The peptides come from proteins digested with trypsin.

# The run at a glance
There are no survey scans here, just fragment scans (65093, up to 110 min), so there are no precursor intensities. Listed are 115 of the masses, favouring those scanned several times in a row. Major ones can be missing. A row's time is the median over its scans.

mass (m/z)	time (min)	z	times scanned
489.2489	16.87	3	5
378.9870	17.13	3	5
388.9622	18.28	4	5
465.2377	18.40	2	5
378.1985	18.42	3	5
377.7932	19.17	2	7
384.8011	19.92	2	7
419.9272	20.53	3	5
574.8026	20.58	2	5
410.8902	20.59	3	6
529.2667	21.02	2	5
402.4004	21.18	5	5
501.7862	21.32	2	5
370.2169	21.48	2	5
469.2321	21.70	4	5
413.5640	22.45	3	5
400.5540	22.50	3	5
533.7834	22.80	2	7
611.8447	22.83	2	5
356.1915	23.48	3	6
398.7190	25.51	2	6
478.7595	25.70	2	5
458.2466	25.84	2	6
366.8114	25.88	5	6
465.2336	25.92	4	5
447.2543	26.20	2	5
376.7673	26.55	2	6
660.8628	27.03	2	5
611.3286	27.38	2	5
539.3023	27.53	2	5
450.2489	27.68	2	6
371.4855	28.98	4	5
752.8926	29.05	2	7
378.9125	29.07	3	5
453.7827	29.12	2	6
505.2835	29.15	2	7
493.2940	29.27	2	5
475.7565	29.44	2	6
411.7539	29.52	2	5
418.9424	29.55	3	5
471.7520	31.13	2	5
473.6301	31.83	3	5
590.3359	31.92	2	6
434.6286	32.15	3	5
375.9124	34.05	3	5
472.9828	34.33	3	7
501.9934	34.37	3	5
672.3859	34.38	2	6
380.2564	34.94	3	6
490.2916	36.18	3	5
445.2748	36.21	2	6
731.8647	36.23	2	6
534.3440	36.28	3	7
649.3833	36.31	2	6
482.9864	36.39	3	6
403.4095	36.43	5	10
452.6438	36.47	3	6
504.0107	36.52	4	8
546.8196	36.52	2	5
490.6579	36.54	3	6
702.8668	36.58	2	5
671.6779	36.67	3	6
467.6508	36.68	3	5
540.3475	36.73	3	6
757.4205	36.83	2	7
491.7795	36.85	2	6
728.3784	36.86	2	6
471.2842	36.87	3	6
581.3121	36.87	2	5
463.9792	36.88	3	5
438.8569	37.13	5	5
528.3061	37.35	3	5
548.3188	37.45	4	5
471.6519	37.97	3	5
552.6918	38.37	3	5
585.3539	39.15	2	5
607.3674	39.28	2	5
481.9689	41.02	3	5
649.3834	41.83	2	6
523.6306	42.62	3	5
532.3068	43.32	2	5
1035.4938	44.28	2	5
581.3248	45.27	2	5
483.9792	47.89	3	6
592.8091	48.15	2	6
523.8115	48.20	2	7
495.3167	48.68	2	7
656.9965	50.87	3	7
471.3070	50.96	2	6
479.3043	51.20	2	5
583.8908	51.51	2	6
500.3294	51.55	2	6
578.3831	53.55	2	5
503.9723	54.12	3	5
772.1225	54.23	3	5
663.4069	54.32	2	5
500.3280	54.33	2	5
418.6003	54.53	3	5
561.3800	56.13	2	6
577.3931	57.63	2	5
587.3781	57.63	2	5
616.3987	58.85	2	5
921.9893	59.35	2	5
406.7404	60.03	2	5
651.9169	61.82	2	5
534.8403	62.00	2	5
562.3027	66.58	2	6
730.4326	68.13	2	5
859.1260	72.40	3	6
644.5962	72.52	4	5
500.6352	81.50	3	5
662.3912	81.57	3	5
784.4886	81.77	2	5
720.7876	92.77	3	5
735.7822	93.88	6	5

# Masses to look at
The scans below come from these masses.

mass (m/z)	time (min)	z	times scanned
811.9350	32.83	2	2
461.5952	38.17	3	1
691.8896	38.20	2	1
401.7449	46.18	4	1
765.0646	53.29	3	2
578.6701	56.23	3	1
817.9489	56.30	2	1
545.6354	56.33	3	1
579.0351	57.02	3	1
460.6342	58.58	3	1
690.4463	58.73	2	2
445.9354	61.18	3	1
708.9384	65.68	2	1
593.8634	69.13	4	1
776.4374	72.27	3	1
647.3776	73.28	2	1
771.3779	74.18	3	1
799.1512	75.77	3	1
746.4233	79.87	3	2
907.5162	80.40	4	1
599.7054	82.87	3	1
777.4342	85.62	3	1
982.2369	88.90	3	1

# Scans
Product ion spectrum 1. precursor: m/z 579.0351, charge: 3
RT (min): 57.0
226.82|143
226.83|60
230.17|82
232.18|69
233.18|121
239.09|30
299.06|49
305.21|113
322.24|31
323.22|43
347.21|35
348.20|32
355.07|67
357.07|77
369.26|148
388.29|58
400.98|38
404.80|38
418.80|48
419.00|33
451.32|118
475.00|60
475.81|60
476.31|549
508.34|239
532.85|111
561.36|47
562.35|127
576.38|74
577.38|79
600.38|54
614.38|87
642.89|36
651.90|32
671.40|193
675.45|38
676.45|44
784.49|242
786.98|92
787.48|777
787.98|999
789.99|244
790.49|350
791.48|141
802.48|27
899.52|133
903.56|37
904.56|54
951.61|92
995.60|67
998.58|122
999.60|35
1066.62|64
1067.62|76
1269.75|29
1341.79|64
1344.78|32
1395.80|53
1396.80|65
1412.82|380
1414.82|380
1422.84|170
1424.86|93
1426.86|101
Matched peaks:
y1: 451.32
y2: 508.34
y3: 671.40
y4: 784.49
y5: 899.52
y6: 998.58
b1++: 369.26
b2++: 418.80
b3: 951.61
b3++: 476.31
b4++: 532.85
b5++: 614.38
b6++: 642.89
whole tag: 305.21
Sequences that fit:
#1 (+304.21)-K(+304.21)VDLYGK(+304.21), probability 0.99

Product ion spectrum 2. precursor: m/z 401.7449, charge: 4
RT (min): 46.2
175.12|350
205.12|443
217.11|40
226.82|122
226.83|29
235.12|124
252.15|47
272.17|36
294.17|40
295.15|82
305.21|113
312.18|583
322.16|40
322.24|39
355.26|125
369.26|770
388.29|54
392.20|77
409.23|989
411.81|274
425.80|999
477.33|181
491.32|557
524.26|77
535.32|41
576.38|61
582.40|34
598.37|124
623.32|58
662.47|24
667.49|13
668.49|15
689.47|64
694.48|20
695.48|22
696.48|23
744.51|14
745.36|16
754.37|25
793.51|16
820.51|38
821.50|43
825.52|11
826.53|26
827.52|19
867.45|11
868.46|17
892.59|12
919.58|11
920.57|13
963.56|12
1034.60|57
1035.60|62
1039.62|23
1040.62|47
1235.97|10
Matched peaks:
y1: 175.12
y2: 312.18
y3: 409.23
y3++: 205.12
y4: 524.26
y5: 623.32
y6: 754.37
y7: 867.45
b1++: 369.26
b2++: 425.80
b3++: 491.32
b5++: 598.37
y2-H2O: 294.17
y2-NH3: 295.15
y3-NH3: 392.20
precursor+++: 535.32
int. PH: 235.12
whole tag: 305.21
Sequences that fit:
#1 (+304.21)-K(+304.21)LMVDPHR, probability 0.99

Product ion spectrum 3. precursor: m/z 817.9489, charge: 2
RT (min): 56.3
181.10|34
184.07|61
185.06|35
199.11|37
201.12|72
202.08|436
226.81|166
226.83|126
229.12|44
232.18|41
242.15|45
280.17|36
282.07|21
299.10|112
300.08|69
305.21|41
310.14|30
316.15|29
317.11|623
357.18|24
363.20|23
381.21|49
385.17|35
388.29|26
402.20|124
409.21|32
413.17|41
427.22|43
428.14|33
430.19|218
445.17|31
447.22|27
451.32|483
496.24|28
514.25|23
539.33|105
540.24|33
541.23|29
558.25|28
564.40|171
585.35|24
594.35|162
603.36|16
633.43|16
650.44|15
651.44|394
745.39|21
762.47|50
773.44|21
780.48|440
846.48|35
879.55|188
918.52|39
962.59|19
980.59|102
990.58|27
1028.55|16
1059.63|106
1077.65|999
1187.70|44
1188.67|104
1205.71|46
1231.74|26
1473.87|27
Matched peaks:
y1: 451.32
y2: 564.40
y3: 651.44
y4: 780.48
y5: 879.55
y6: 980.59
y7: 1077.65
y7++: 539.33
y8: 1205.71
y8++: 603.36
b2: 202.08
b3: 317.11
b4: 430.19
b5: 558.25
y3-H2O: 633.43
y4-H2O: 762.47
y6-H2O: 962.59
y7-H2O: 1059.63
y8-H2O: 1187.70
y8-NH3: 1188.67
y8-H2O++: 594.35
b2-H2O: 184.07
b2-NH3: 185.06
b3-H2O: 299.10
b3-NH3: 300.08
b4-NH3: 413.17
b5-H2O: 540.24
b5-NH3: 541.23
a4: 402.20
int. PT-H2O: 181.10
int. PT: 199.11
int. TV: 201.12
int. DI: 229.12
int. IQ: 242.15
int. SDI: 316.15
int. DIQ: 357.18
int. PTVE: 427.22
int. PTVES: 514.25
whole tag: 305.21
Sequences that fit:
#1 NSDIQPTVESLK(+304.21), probability 0.99

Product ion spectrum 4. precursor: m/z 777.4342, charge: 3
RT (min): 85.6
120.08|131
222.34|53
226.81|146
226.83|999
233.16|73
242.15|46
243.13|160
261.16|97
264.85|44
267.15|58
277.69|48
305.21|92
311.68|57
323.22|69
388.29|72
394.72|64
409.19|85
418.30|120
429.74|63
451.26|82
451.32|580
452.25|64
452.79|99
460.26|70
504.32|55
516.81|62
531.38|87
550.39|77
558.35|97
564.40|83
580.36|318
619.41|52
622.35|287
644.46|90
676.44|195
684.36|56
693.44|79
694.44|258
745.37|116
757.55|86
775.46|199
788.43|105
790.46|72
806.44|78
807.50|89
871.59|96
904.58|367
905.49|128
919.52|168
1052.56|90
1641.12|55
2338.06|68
Matched peaks:
y1: 451.32
y2: 580.36
y3: 693.44
b1: 452.25
b3: 622.35
b5: 806.44
b6: 919.52
y4-NH3: 790.46
b3-CH4SO: 558.35
b5-H2O: 788.43
immonium F: 120.08
whole tag: 305.21
Sequences that fit:
#1 (+304.21)-M(+15.99)VAPSILSADFANLEK(+304.21), probability 0.99

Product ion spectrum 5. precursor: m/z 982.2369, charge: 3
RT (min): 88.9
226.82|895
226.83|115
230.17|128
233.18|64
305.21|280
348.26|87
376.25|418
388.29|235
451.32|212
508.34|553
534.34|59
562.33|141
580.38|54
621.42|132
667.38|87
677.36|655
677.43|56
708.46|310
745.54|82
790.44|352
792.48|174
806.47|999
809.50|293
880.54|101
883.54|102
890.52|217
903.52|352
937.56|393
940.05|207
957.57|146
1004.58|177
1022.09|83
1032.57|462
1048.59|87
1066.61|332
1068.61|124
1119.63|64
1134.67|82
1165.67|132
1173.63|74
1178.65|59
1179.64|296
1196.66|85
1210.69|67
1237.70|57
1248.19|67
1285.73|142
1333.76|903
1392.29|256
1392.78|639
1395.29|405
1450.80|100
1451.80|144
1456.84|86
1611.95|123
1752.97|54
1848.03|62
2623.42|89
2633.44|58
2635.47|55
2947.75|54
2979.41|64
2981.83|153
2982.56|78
Matched peaks:
y1: 451.32
y2: 508.34
y3: 621.42
y4: 708.46
y5: 809.50
y6: 880.54
y7: 937.56
y8: 1066.61
y9: 1165.67
y11: 1333.76
y11++: 667.38
y12++: 883.54
y16++: 1134.67
b1: 376.25
b2: 562.33
b3: 677.36
b4: 790.44
b5: 903.52
b6: 1032.57
b7: 1179.64
b8: 1611.95
b8++: 806.47
b10++: 890.52
b11++: 940.05
b12++: 1004.58
b14++: 1068.61
y5-NH3: 792.48
y8-H2O: 1048.59
a1: 348.26
a2: 534.34
int. FK(+304.21): 580.38
int. FK(+304.21)P: 677.43
whole tag: 305.21
Sequences that fit:
#1 (+304.21)-AWDLLEFK(+304.21)PAVEGATSLGK(+304.21), probability 0.99

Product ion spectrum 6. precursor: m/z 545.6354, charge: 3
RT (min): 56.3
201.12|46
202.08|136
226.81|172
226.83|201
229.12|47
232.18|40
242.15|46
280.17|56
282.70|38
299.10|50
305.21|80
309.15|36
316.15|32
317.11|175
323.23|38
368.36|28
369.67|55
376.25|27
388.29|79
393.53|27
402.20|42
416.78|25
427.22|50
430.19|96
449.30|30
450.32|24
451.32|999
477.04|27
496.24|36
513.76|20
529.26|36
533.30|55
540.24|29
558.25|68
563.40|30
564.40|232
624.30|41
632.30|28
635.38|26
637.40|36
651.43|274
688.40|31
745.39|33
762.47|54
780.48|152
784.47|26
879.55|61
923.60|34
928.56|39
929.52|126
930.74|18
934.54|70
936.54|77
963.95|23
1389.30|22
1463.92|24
The same neutral mass as scan 3, in a different charge state and at about the same time. Recurring here: scan 3's b3, b4, b5, y1, y2, y3, y4 and y5.
Matched peaks:
y1: 451.32
y2: 564.40
y2++: 282.70
y3: 651.43
y4: 780.48
y5: 879.55
b2: 202.08
b3: 317.11
b4: 430.19
b5: 558.25
y4-H2O: 762.47
b3-H2O: 299.10
b5-H2O: 540.24
a4: 402.20
int. TV: 201.12
int. DI: 229.12
int. IQ: 242.15
int. SDI: 316.15
int. PTVE: 427.22
whole tag: 305.21
Sequences that fit:
#1 NSDIQPTVESLK(+304.21), probability 0.99

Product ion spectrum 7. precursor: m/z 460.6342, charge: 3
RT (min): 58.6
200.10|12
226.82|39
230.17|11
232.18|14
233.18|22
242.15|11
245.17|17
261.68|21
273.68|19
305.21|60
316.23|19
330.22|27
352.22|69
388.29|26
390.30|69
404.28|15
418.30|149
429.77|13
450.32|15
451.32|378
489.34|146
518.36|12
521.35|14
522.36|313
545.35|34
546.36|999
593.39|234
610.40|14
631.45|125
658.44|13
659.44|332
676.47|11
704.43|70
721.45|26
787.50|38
Matched peaks:
y1: 451.32
y2: 522.36
y2++: 261.68
y3: 593.39
y4: 721.45
b1: 418.30
b2: 489.34
b3: 546.36
b4: 659.44
b5: 787.50
y4-NH3: 704.43
a1: 390.30
a3: 518.36
a4: 631.45
int. QA: 200.10
int. IQ: 242.15
whole tag: 305.21
Sequences that fit:
#1 (+304.21)-IAGIQAAK(+304.21), probability 0.99

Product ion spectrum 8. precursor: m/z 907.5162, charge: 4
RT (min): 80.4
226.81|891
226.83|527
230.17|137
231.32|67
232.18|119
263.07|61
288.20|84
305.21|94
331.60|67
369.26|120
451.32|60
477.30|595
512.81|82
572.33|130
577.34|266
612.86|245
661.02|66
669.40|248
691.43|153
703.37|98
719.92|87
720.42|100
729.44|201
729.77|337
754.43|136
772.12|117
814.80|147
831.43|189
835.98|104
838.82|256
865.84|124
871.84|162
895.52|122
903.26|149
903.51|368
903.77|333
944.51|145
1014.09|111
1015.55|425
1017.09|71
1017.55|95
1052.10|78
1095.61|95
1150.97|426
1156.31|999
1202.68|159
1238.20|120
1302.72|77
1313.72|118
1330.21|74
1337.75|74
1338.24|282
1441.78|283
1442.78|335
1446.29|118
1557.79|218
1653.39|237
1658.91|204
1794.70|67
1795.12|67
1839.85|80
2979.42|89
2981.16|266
Matched peaks:
y2: 288.20
y4: 572.33
y5: 703.37
y6: 831.43
y7: 944.51
y8: 1015.55
y11: 1313.72
y12: 1441.78
b1++: 369.26
b3++: 477.30
b4++: 512.81
b5++: 577.34
b6++: 612.86
b7++: 669.40
b8++: 719.92
b12+++: 729.44
b13+++: 772.12
b14+++: 814.80
b9-H2O++: 754.43
precursor-NH3++++: 903.26
whole tag: 305.21
b8++ iso1: 720.42
b12+++ iso1: 729.77
precursor-NH3++++ iso1: 903.51
precursor-NH3++++ iso2: 903.77
y12 iso1: 1442.78
Sequences that fit:
#1 (+304.21)-K(+304.21)TDAEALTSLK(+304.21)DQQAVAIQMHFLR, probability 0.99

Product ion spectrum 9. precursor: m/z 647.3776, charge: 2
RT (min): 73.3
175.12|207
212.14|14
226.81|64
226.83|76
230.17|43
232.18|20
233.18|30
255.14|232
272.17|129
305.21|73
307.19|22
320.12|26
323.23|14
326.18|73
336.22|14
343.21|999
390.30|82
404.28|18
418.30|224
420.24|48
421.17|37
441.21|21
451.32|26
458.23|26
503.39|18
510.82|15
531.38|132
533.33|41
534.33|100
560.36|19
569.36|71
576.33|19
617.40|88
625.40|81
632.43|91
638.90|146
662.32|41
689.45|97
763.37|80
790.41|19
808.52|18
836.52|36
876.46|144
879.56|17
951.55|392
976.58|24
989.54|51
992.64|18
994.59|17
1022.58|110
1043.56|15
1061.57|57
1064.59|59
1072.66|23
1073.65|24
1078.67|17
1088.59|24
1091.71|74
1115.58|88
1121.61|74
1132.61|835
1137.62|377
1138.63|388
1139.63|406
Matched peaks:
y1: 175.12
y2: 272.17
y3: 343.21
y4: 458.23
y6: 662.32
y7: 763.37
y8: 876.46
b1: 418.30
b2: 531.38
b3: 632.43
b4: 689.45
b5: 836.52
b6: 951.55
b7: 1022.58
y2-NH3: 255.14
y3-NH3: 326.18
y4-NH3: 441.21
a1: 390.30
a2: 503.39
a5: 808.52
a7: 994.59
int. GFD: 320.12
int. TGFD: 421.17
whole tag: 305.21
Sequences that fit:
#1 (+304.21)-LLTGFDAPR, probability 0.99

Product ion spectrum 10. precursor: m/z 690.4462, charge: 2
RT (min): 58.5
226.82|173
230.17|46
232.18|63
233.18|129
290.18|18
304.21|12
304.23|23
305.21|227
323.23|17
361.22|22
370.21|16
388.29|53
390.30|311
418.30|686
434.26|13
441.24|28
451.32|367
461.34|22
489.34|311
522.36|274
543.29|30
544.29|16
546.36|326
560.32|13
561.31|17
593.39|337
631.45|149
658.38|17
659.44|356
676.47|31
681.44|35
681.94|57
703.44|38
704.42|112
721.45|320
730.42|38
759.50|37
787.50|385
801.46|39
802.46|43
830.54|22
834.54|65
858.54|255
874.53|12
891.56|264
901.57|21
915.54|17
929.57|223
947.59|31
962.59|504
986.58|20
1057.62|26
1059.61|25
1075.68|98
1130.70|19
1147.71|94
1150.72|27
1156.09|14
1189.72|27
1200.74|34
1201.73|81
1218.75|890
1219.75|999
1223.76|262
Same neutral mass as scan 7, at another charge and at about the same time. Shared peaks include that scan's b2, b3, b4, b5, y1, y2, y3 and y4.
Matched peaks:
y1: 451.32
y2: 522.36
y3: 593.39
y4: 721.45
y5: 834.54
y6: 891.56
y7: 962.59
b1: 418.30
b2: 489.34
b3: 546.36
b4: 659.44
b5: 787.50
b6: 858.54
b7: 929.57
y4-H2O: 703.44
y4-NH3: 704.42
y6-NH3: 874.53
a1: 390.30
a2: 461.34
a4: 631.45
a5: 759.50
a6: 830.54
a7: 901.57
precursor-H2O++: 681.44
precursor-NH3++: 681.94
int. AGIQ: 370.21
whole tag: 305.21
Sequences that fit:
#1 (+304.21)-IAGIQAAK(+304.21), probability 0.99

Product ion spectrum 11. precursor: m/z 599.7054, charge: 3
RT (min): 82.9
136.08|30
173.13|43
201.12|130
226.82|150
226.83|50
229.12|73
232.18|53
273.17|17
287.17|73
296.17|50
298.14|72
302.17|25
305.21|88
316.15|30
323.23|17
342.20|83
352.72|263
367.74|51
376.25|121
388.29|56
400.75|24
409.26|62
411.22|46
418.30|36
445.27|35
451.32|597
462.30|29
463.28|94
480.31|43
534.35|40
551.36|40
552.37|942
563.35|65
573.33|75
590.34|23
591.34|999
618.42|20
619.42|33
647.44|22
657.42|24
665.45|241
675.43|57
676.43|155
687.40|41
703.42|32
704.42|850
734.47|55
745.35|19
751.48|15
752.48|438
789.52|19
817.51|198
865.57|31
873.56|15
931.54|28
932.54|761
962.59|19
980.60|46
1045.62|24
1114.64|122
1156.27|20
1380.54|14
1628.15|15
Matched peaks:
y1: 451.32
y2: 552.37
y3: 665.45
y4: 752.48
y5: 865.57
y6: 980.60
b1: 376.25
b2: 463.28
b3: 591.34
b4: 704.42
b5: 817.51
b6: 932.54
b7: 1045.62
y2-H2O: 534.35
y3-H2O: 647.44
y4-H2O: 734.47
y4-H2O++: 367.74
y6-H2O: 962.59
b2-H2O: 445.27
b3-H2O: 573.33
b4-NH3: 687.40
b8-H2O: 1114.64
a3: 563.35
a4: 676.43
a5: 789.52
int. IS-CO: 173.13
int. IS: 201.12
int. LD: 229.12
int. DIS-H2O: 298.14
int. SLT: 302.17
int. DIS: 316.15
int. LLD: 342.20
whole tag: 305.21
Sequences that fit:
#1 (+304.21)-ASQLLDISLTK(+304.21), probability 0.99

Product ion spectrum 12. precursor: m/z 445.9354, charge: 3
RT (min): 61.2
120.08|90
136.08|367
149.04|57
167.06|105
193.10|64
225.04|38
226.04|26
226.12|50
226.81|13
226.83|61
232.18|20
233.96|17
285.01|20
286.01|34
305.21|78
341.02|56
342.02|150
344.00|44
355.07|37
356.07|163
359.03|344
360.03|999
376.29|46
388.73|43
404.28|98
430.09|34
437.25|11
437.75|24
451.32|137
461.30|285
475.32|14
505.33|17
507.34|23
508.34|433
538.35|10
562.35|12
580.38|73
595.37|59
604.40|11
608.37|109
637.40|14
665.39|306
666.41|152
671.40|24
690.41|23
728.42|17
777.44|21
Matched peaks:
y1: 451.32
y2: 508.34
y3: 671.40
y4: 728.42
b1: 404.28
b2: 461.30
b3: 608.37
b4: 665.39
a1: 376.29
a3: 580.38
a4: 637.40
immonium F: 120.08
immonium Y: 136.08
whole tag: 305.21
Sequences that fit:
#1 (+304.21)-VGFGYGK(+304.21), probability 0.99

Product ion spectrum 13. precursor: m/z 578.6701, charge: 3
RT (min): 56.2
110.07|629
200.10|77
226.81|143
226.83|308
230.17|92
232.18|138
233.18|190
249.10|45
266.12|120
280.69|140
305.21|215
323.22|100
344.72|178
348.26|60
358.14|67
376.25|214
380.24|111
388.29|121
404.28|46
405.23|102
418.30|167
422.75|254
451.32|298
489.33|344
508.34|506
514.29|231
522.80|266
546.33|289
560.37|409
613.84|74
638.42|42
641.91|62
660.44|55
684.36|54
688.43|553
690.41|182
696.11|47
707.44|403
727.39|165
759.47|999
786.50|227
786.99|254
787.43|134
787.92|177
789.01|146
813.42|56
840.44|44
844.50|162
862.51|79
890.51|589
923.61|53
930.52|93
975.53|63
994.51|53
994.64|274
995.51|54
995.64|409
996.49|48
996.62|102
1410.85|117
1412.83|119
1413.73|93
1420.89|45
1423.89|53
Matched peaks:
y1: 451.32
y2: 508.34
y4: 707.44
y5: 844.50
y5++: 422.75
y6: 975.53
b1: 376.25
b2: 489.33
b3: 560.37
b4: 688.43
b5: 759.47
b6: 890.51
b7++: 514.29
b9++: 613.84
y4-NH3: 690.41
a1: 348.26
a4: 660.44
a6: 862.51
int. AQ: 200.10
int. HQ: 266.12
immonium H: 110.07
whole tag: 305.21
Sequences that fit:
#1 (+304.21)-ALAQAMHQAGK(+304.21), probability 0.99

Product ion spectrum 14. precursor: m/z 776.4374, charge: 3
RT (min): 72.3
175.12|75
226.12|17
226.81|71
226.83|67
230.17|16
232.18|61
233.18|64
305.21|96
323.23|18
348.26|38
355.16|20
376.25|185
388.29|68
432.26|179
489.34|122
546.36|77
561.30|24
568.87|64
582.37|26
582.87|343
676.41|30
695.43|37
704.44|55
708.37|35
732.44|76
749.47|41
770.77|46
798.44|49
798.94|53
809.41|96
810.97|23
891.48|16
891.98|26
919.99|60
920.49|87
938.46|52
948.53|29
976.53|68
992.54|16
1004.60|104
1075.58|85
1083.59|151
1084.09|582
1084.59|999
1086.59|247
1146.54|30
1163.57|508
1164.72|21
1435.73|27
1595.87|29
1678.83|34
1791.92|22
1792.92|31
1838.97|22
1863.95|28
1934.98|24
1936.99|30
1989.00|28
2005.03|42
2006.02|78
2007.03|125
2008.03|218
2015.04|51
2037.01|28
Matched peaks:
y1: 175.12
y4: 432.26
y5: 561.30
y6: 708.37
y7: 809.41
y8: 938.46
y10: 1163.57
y11: 1595.87
y11++: 798.44
y12++: 891.48
y13: 1838.97
y13++: 919.99
y14++: 976.53
b1: 376.25
b2: 489.34
b3: 546.36
b4: 732.44
b5++: 582.87
b7++: 695.43
b11++: 948.53
y10-NH3: 1146.54
a1: 348.26
a4: 704.44
int. PQE: 355.16
int. GWK(+304.21): 676.41
whole tag: 305.21
y11++ iso1: 798.94
y12++ iso1: 891.98
y13++ iso1: 920.49
Sequences that fit:
#1 (+304.21)-ALGWK(+304.21)PQETFESGIR, probability 0.99

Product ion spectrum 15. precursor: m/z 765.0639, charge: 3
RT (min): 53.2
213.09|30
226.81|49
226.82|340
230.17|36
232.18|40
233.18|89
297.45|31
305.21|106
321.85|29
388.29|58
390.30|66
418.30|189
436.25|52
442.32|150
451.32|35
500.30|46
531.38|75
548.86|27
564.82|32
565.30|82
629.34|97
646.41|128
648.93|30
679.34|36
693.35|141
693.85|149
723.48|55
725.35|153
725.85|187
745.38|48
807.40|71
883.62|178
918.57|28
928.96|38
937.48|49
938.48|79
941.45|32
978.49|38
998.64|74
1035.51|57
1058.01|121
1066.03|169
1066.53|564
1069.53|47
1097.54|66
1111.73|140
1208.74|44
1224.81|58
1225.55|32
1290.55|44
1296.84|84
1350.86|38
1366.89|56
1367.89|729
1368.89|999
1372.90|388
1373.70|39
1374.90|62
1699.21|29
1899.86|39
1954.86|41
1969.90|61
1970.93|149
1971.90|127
Matched peaks:
y5++: 500.30
y6++: 564.82
y7++: 629.34
y12++: 928.96
b1: 436.25
b2: 565.30
b3: 679.34
b4: 807.40
b6: 1035.51
whole tag: 305.21
Sequences that fit:
#1 (+304.21)-MENQIDEETK(+304.21)QYR via the M+1 peak, probability 0.85

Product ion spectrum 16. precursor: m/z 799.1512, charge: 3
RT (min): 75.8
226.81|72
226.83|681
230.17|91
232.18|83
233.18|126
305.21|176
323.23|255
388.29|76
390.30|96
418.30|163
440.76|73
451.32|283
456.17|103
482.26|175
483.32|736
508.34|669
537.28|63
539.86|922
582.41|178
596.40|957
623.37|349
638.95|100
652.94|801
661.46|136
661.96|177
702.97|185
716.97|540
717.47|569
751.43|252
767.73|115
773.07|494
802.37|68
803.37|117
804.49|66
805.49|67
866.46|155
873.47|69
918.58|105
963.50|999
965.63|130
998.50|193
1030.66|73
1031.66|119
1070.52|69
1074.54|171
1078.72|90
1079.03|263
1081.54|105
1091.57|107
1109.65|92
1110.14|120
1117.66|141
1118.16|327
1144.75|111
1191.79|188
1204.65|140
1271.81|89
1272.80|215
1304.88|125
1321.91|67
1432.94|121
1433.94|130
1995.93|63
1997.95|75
Matched peaks:
y1: 451.32
y2: 508.34
y3: 623.37
y4: 751.43
y5: 866.46
y6: 963.50
y6++: 482.26
y7: 1091.57
y8: 1204.65
b1: 418.30
b3: 965.63
b3++: 483.32
b4: 1078.72
b4++: 539.86
b5: 1191.79
b5++: 596.40
b6: 1304.88
b6++: 652.94
b7: 1432.94
b7++: 716.97
y7-NH3: 1074.54
y7-H2O++: 537.28
a1: 390.30
int. PDQD: 456.17
whole tag: 305.21
b7++ iso1: 717.47
b7 iso1: 1433.94
Sequences that fit:
#1 (+304.21)-IK(+304.21)DLILQPDQDGK(+304.21), probability 0.99

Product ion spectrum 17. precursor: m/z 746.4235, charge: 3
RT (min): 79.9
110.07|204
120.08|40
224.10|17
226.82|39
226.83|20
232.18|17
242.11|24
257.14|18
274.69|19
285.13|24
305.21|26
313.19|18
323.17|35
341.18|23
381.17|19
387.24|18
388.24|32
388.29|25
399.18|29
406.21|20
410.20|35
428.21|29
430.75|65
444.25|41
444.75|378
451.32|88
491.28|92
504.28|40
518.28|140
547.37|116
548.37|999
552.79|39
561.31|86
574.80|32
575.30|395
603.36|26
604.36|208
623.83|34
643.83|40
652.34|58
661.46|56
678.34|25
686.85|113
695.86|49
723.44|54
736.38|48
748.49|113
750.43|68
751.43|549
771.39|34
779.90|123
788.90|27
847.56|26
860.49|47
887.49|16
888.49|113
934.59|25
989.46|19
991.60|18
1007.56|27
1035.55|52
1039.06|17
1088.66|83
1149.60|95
Matched peaks:
y1: 451.32
y2: 548.37
y2++: 274.69
y3: 661.46
y4: 748.49
y5: 847.56
y6: 934.59
y7: 991.60
y8: 1088.66
b2: 491.28
b3: 604.36
b4: 751.43
b5: 888.49
b5++: 444.75
b6: 1035.55
b6++: 518.28
b7: 1149.60
b7++: 575.30
b8++: 623.83
b9++: 652.34
b10++: 695.86
b12++: 788.90
b9-NH3++: 643.83
b10-H2O++: 686.85
b11-H2O++: 736.38
b12-H2O++: 779.90
a4: 723.44
a5: 860.49
a6: 1007.56
int. PGS-H2O: 224.10
int. PGS: 242.11
int. FH-CO: 257.14
int. FH: 285.13
int. PGSV: 341.18
int. HFN: 399.18
int. PGSVS: 428.21
immonium H: 110.07
immonium F: 120.08
whole tag: 305.21
Sequences that fit:
#1 (+304.21)-GEIFHFNPGSVSIPK(+304.21), probability 0.99

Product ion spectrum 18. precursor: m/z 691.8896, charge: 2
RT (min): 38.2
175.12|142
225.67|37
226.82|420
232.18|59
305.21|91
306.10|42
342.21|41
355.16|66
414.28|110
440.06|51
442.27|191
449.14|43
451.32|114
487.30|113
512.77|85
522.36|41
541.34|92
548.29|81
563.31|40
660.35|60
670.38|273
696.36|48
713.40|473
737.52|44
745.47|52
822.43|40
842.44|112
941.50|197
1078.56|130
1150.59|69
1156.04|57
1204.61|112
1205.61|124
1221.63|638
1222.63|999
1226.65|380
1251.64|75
Matched peaks:
y1: 175.12
y4: 487.30
y6: 713.40
y7: 842.44
y8: 941.50
b1: 442.27
b2: 541.34
b3: 670.38
b6++: 512.77
b7++: 548.29
y3-NH3: 342.21
y6-NH3: 696.36
b7-NH3: 1078.56
a1: 414.28
int. PEQ: 355.16
whole tag: 305.21
Sequences that fit:
#1 (+304.21)-HVEPEQALR, probability 0.99

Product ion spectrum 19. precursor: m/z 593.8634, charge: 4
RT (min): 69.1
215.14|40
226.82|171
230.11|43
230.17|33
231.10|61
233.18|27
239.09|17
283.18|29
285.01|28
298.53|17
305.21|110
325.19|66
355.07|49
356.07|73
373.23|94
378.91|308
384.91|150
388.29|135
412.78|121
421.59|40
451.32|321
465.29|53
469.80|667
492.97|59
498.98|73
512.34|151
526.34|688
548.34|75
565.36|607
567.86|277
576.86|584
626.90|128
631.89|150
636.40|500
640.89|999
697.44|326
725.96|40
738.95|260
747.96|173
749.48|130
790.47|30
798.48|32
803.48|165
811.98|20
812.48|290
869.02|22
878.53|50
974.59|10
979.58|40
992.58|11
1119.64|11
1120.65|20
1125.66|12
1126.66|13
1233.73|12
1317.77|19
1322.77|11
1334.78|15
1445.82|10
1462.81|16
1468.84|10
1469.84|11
Matched peaks:
y1: 451.32
y2: 565.36
y2++: 283.18
y3: 636.40
y4: 749.48
y5: 878.53
y6: 979.58
b2++: 412.78
b3++: 469.80
b4++: 526.34
b5++: 576.86
b6++: 640.89
b7++: 697.44
b8++: 747.96
b9++: 812.48
b10++: 869.02
y2-NH3: 548.34
b5-H2O++: 567.86
b6-H2O++: 631.89
b8-H2O++: 738.95
b9-H2O++: 803.48
int. IT: 215.14
int. TQ: 230.11
int. TE: 231.10
whole tag: 305.21
Sequences that fit:
#1 (+304.21)-SK(+304.21)NITQLTELANK(+304.21), probability 0.99

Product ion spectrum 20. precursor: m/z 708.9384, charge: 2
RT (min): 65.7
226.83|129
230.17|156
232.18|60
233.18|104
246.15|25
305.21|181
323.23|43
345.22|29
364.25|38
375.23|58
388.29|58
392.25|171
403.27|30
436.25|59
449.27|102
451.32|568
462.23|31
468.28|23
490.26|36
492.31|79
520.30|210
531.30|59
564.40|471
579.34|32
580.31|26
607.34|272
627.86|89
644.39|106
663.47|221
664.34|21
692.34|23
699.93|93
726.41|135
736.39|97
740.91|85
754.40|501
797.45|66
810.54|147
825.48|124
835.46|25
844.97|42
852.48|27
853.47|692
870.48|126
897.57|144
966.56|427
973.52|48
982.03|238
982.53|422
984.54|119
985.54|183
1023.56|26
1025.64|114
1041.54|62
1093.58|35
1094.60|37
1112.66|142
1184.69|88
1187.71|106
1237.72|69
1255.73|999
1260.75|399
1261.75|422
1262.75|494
Matched peaks:
y1: 451.32
y2: 564.40
y3: 663.47
y4: 810.54
y5: 897.57
y7: 1025.64
b1: 392.25
b2: 449.27
b3: 520.30
b4: 607.34
b5: 754.40
b6: 853.47
b7: 966.56
b5-H2O: 736.39
b6-H2O: 835.46
a1: 364.25
a3: 492.31
a4: 579.34
a5: 726.41
a6: 825.48
precursor-H2O++: 699.93
whole tag: 305.21
Sequences that fit:
#1 (+304.21)-SGASFVLK(+304.21), probability 0.99

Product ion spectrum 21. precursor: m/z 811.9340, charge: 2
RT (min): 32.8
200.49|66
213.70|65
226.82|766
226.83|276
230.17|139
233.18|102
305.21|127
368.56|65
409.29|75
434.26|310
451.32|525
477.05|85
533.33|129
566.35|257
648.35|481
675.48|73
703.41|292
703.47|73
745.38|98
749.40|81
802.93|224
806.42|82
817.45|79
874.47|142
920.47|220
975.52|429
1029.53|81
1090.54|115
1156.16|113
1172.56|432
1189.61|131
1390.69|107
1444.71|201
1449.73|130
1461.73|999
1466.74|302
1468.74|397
Matched peaks:
y1: 451.32
y2: 566.35
y3: 703.41
y4: 817.45
y5: 874.47
y6: 975.52
y7: 1090.54
y8: 1189.61
b1: 434.26
b2: 533.33
b3: 648.35
b4: 749.40
b5: 806.42
b6: 920.47
b8: 1172.56
precursor-H2O++: 802.93
whole tag: 305.21
Sequences that fit:
#1 (+304.21)-EVDTGNHDK(+304.21), probability 0.99

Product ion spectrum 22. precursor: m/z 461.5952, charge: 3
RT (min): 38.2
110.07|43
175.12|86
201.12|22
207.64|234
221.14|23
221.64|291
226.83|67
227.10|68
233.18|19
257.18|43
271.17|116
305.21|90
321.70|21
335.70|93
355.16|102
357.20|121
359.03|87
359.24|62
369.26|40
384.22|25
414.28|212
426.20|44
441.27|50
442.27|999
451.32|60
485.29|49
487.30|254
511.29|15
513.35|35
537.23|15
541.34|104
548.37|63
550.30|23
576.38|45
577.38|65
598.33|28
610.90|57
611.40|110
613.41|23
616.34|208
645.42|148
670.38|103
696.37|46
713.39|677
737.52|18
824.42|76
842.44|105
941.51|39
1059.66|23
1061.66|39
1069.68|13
The same neutral mass as scan 18, at another charge and at about the same time. Recurring here: that scan's b1, b2, b3, y1, y4, y6, y7 and y8.
Matched peaks:
y1: 175.12
y3: 359.24
y4: 487.30
y5: 616.34
y6: 713.39
y6++: 357.20
y7: 842.44
y8: 941.51
b1: 442.27
b1++: 221.64
b2: 541.34
b2++: 271.17
b3: 670.38
b3++: 335.70
b4++: 384.22
y5-H2O: 598.33
y6-NH3: 696.37
y7-H2O: 824.42
a1: 414.28
a2: 513.35
int. EP: 227.10
int. PEQ: 355.16
int. PEQA: 426.20
immonium H: 110.07
whole tag: 305.21
Sequences that fit:
#1 (+304.21)-HVEPEQALR, probability 0.99

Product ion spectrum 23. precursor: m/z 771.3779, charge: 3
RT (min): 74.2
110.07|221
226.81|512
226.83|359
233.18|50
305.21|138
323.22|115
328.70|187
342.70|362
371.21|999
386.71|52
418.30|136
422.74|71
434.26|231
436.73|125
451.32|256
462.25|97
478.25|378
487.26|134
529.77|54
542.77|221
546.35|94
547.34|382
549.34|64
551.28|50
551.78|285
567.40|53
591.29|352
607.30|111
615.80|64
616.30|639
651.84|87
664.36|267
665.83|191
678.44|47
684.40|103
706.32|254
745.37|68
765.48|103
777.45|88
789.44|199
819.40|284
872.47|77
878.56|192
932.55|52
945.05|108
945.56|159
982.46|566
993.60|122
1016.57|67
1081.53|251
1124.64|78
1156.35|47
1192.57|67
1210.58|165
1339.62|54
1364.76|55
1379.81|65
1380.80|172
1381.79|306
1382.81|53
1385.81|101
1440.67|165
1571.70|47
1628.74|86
Matched peaks:
y4: 462.25
y5: 591.29
y6: 706.32
y7: 819.40
y8: 982.46
y9: 1081.53
y10: 1210.58
y11: 1339.62
y12: 1440.67
y13: 1571.70
y14: 1628.74
b1: 434.26
b2: 547.34
b3: 684.40
b3++: 342.70
b4++: 371.21
b5: 872.47
b5++: 436.73
b6++: 487.26
b7++: 551.78
b8++: 616.30
b9++: 665.83
y10-H2O: 1192.57
b6-H2O++: 478.25
b7-H2O++: 542.77
b8-H2O++: 607.30
immonium H: 110.07
whole tag: 305.21
Sequences that fit:
#1 (+304.21)-ELHGMTEEVYLDEMVGR, probability 0.99
Further peaks fit a co-eluting peptide: (+304.21)-LMDLSINK(+304.21), 2+, precursor 771.46. Ions: y1 451.32, b2 549.34, b3 664.36, y3 678.44, y4 765.48, y5 878.56

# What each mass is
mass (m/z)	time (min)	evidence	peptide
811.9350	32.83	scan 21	(+304.21)-EVDTGNHDK(+304.21)
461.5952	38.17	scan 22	(+304.21)-HVEPEQALR
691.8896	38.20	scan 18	(+304.21)-HVEPEQALR
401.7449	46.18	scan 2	(+304.21)-K(+304.21)LMVDPHR
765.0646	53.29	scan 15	(+304.21)-MENQIDEETK(+304.21)QYR via the M+1 peak
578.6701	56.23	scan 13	(+304.21)-ALAQAMHQAGK(+304.21)
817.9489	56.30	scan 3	NSDIQPTVESLK(+304.21)
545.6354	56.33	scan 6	NSDIQPTVESLK(+304.21)
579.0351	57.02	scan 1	(+304.21)-K(+304.21)VDLYGK(+304.21)
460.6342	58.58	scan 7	(+304.21)-IAGIQAAK(+304.21)
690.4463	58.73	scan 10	(+304.21)-IAGIQAAK(+304.21)
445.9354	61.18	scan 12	(+304.21)-VGFGYGK(+304.21)
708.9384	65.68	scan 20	(+304.21)-SGASFVLK(+304.21)
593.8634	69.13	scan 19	(+304.21)-SK(+304.21)NITQLTELANK(+304.21)
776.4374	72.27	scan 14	(+304.21)-ALGWK(+304.21)PQETFESGIR
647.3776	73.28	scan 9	(+304.21)-LLTGFDAPR
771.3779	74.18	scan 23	(+304.21)-ELHGMTEEVYLDEMVGR
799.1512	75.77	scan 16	(+304.21)-IK(+304.21)DLILQPDQDGK(+304.21)
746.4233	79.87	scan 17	(+304.21)-GEIFHFNPGSVSIPK(+304.21)
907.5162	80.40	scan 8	(+304.21)-K(+304.21)TDAEALTSLK(+304.21)DQQAVAIQMHFLR
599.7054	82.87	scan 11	(+304.21)-ASQLLDISLTK(+304.21)
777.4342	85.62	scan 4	(+304.21)-M(+15.99)VAPSILSADFANLEK(+304.21)
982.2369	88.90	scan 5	(+304.21)-AWDLLEFK(+304.21)PAVEGATSLGK(+304.21)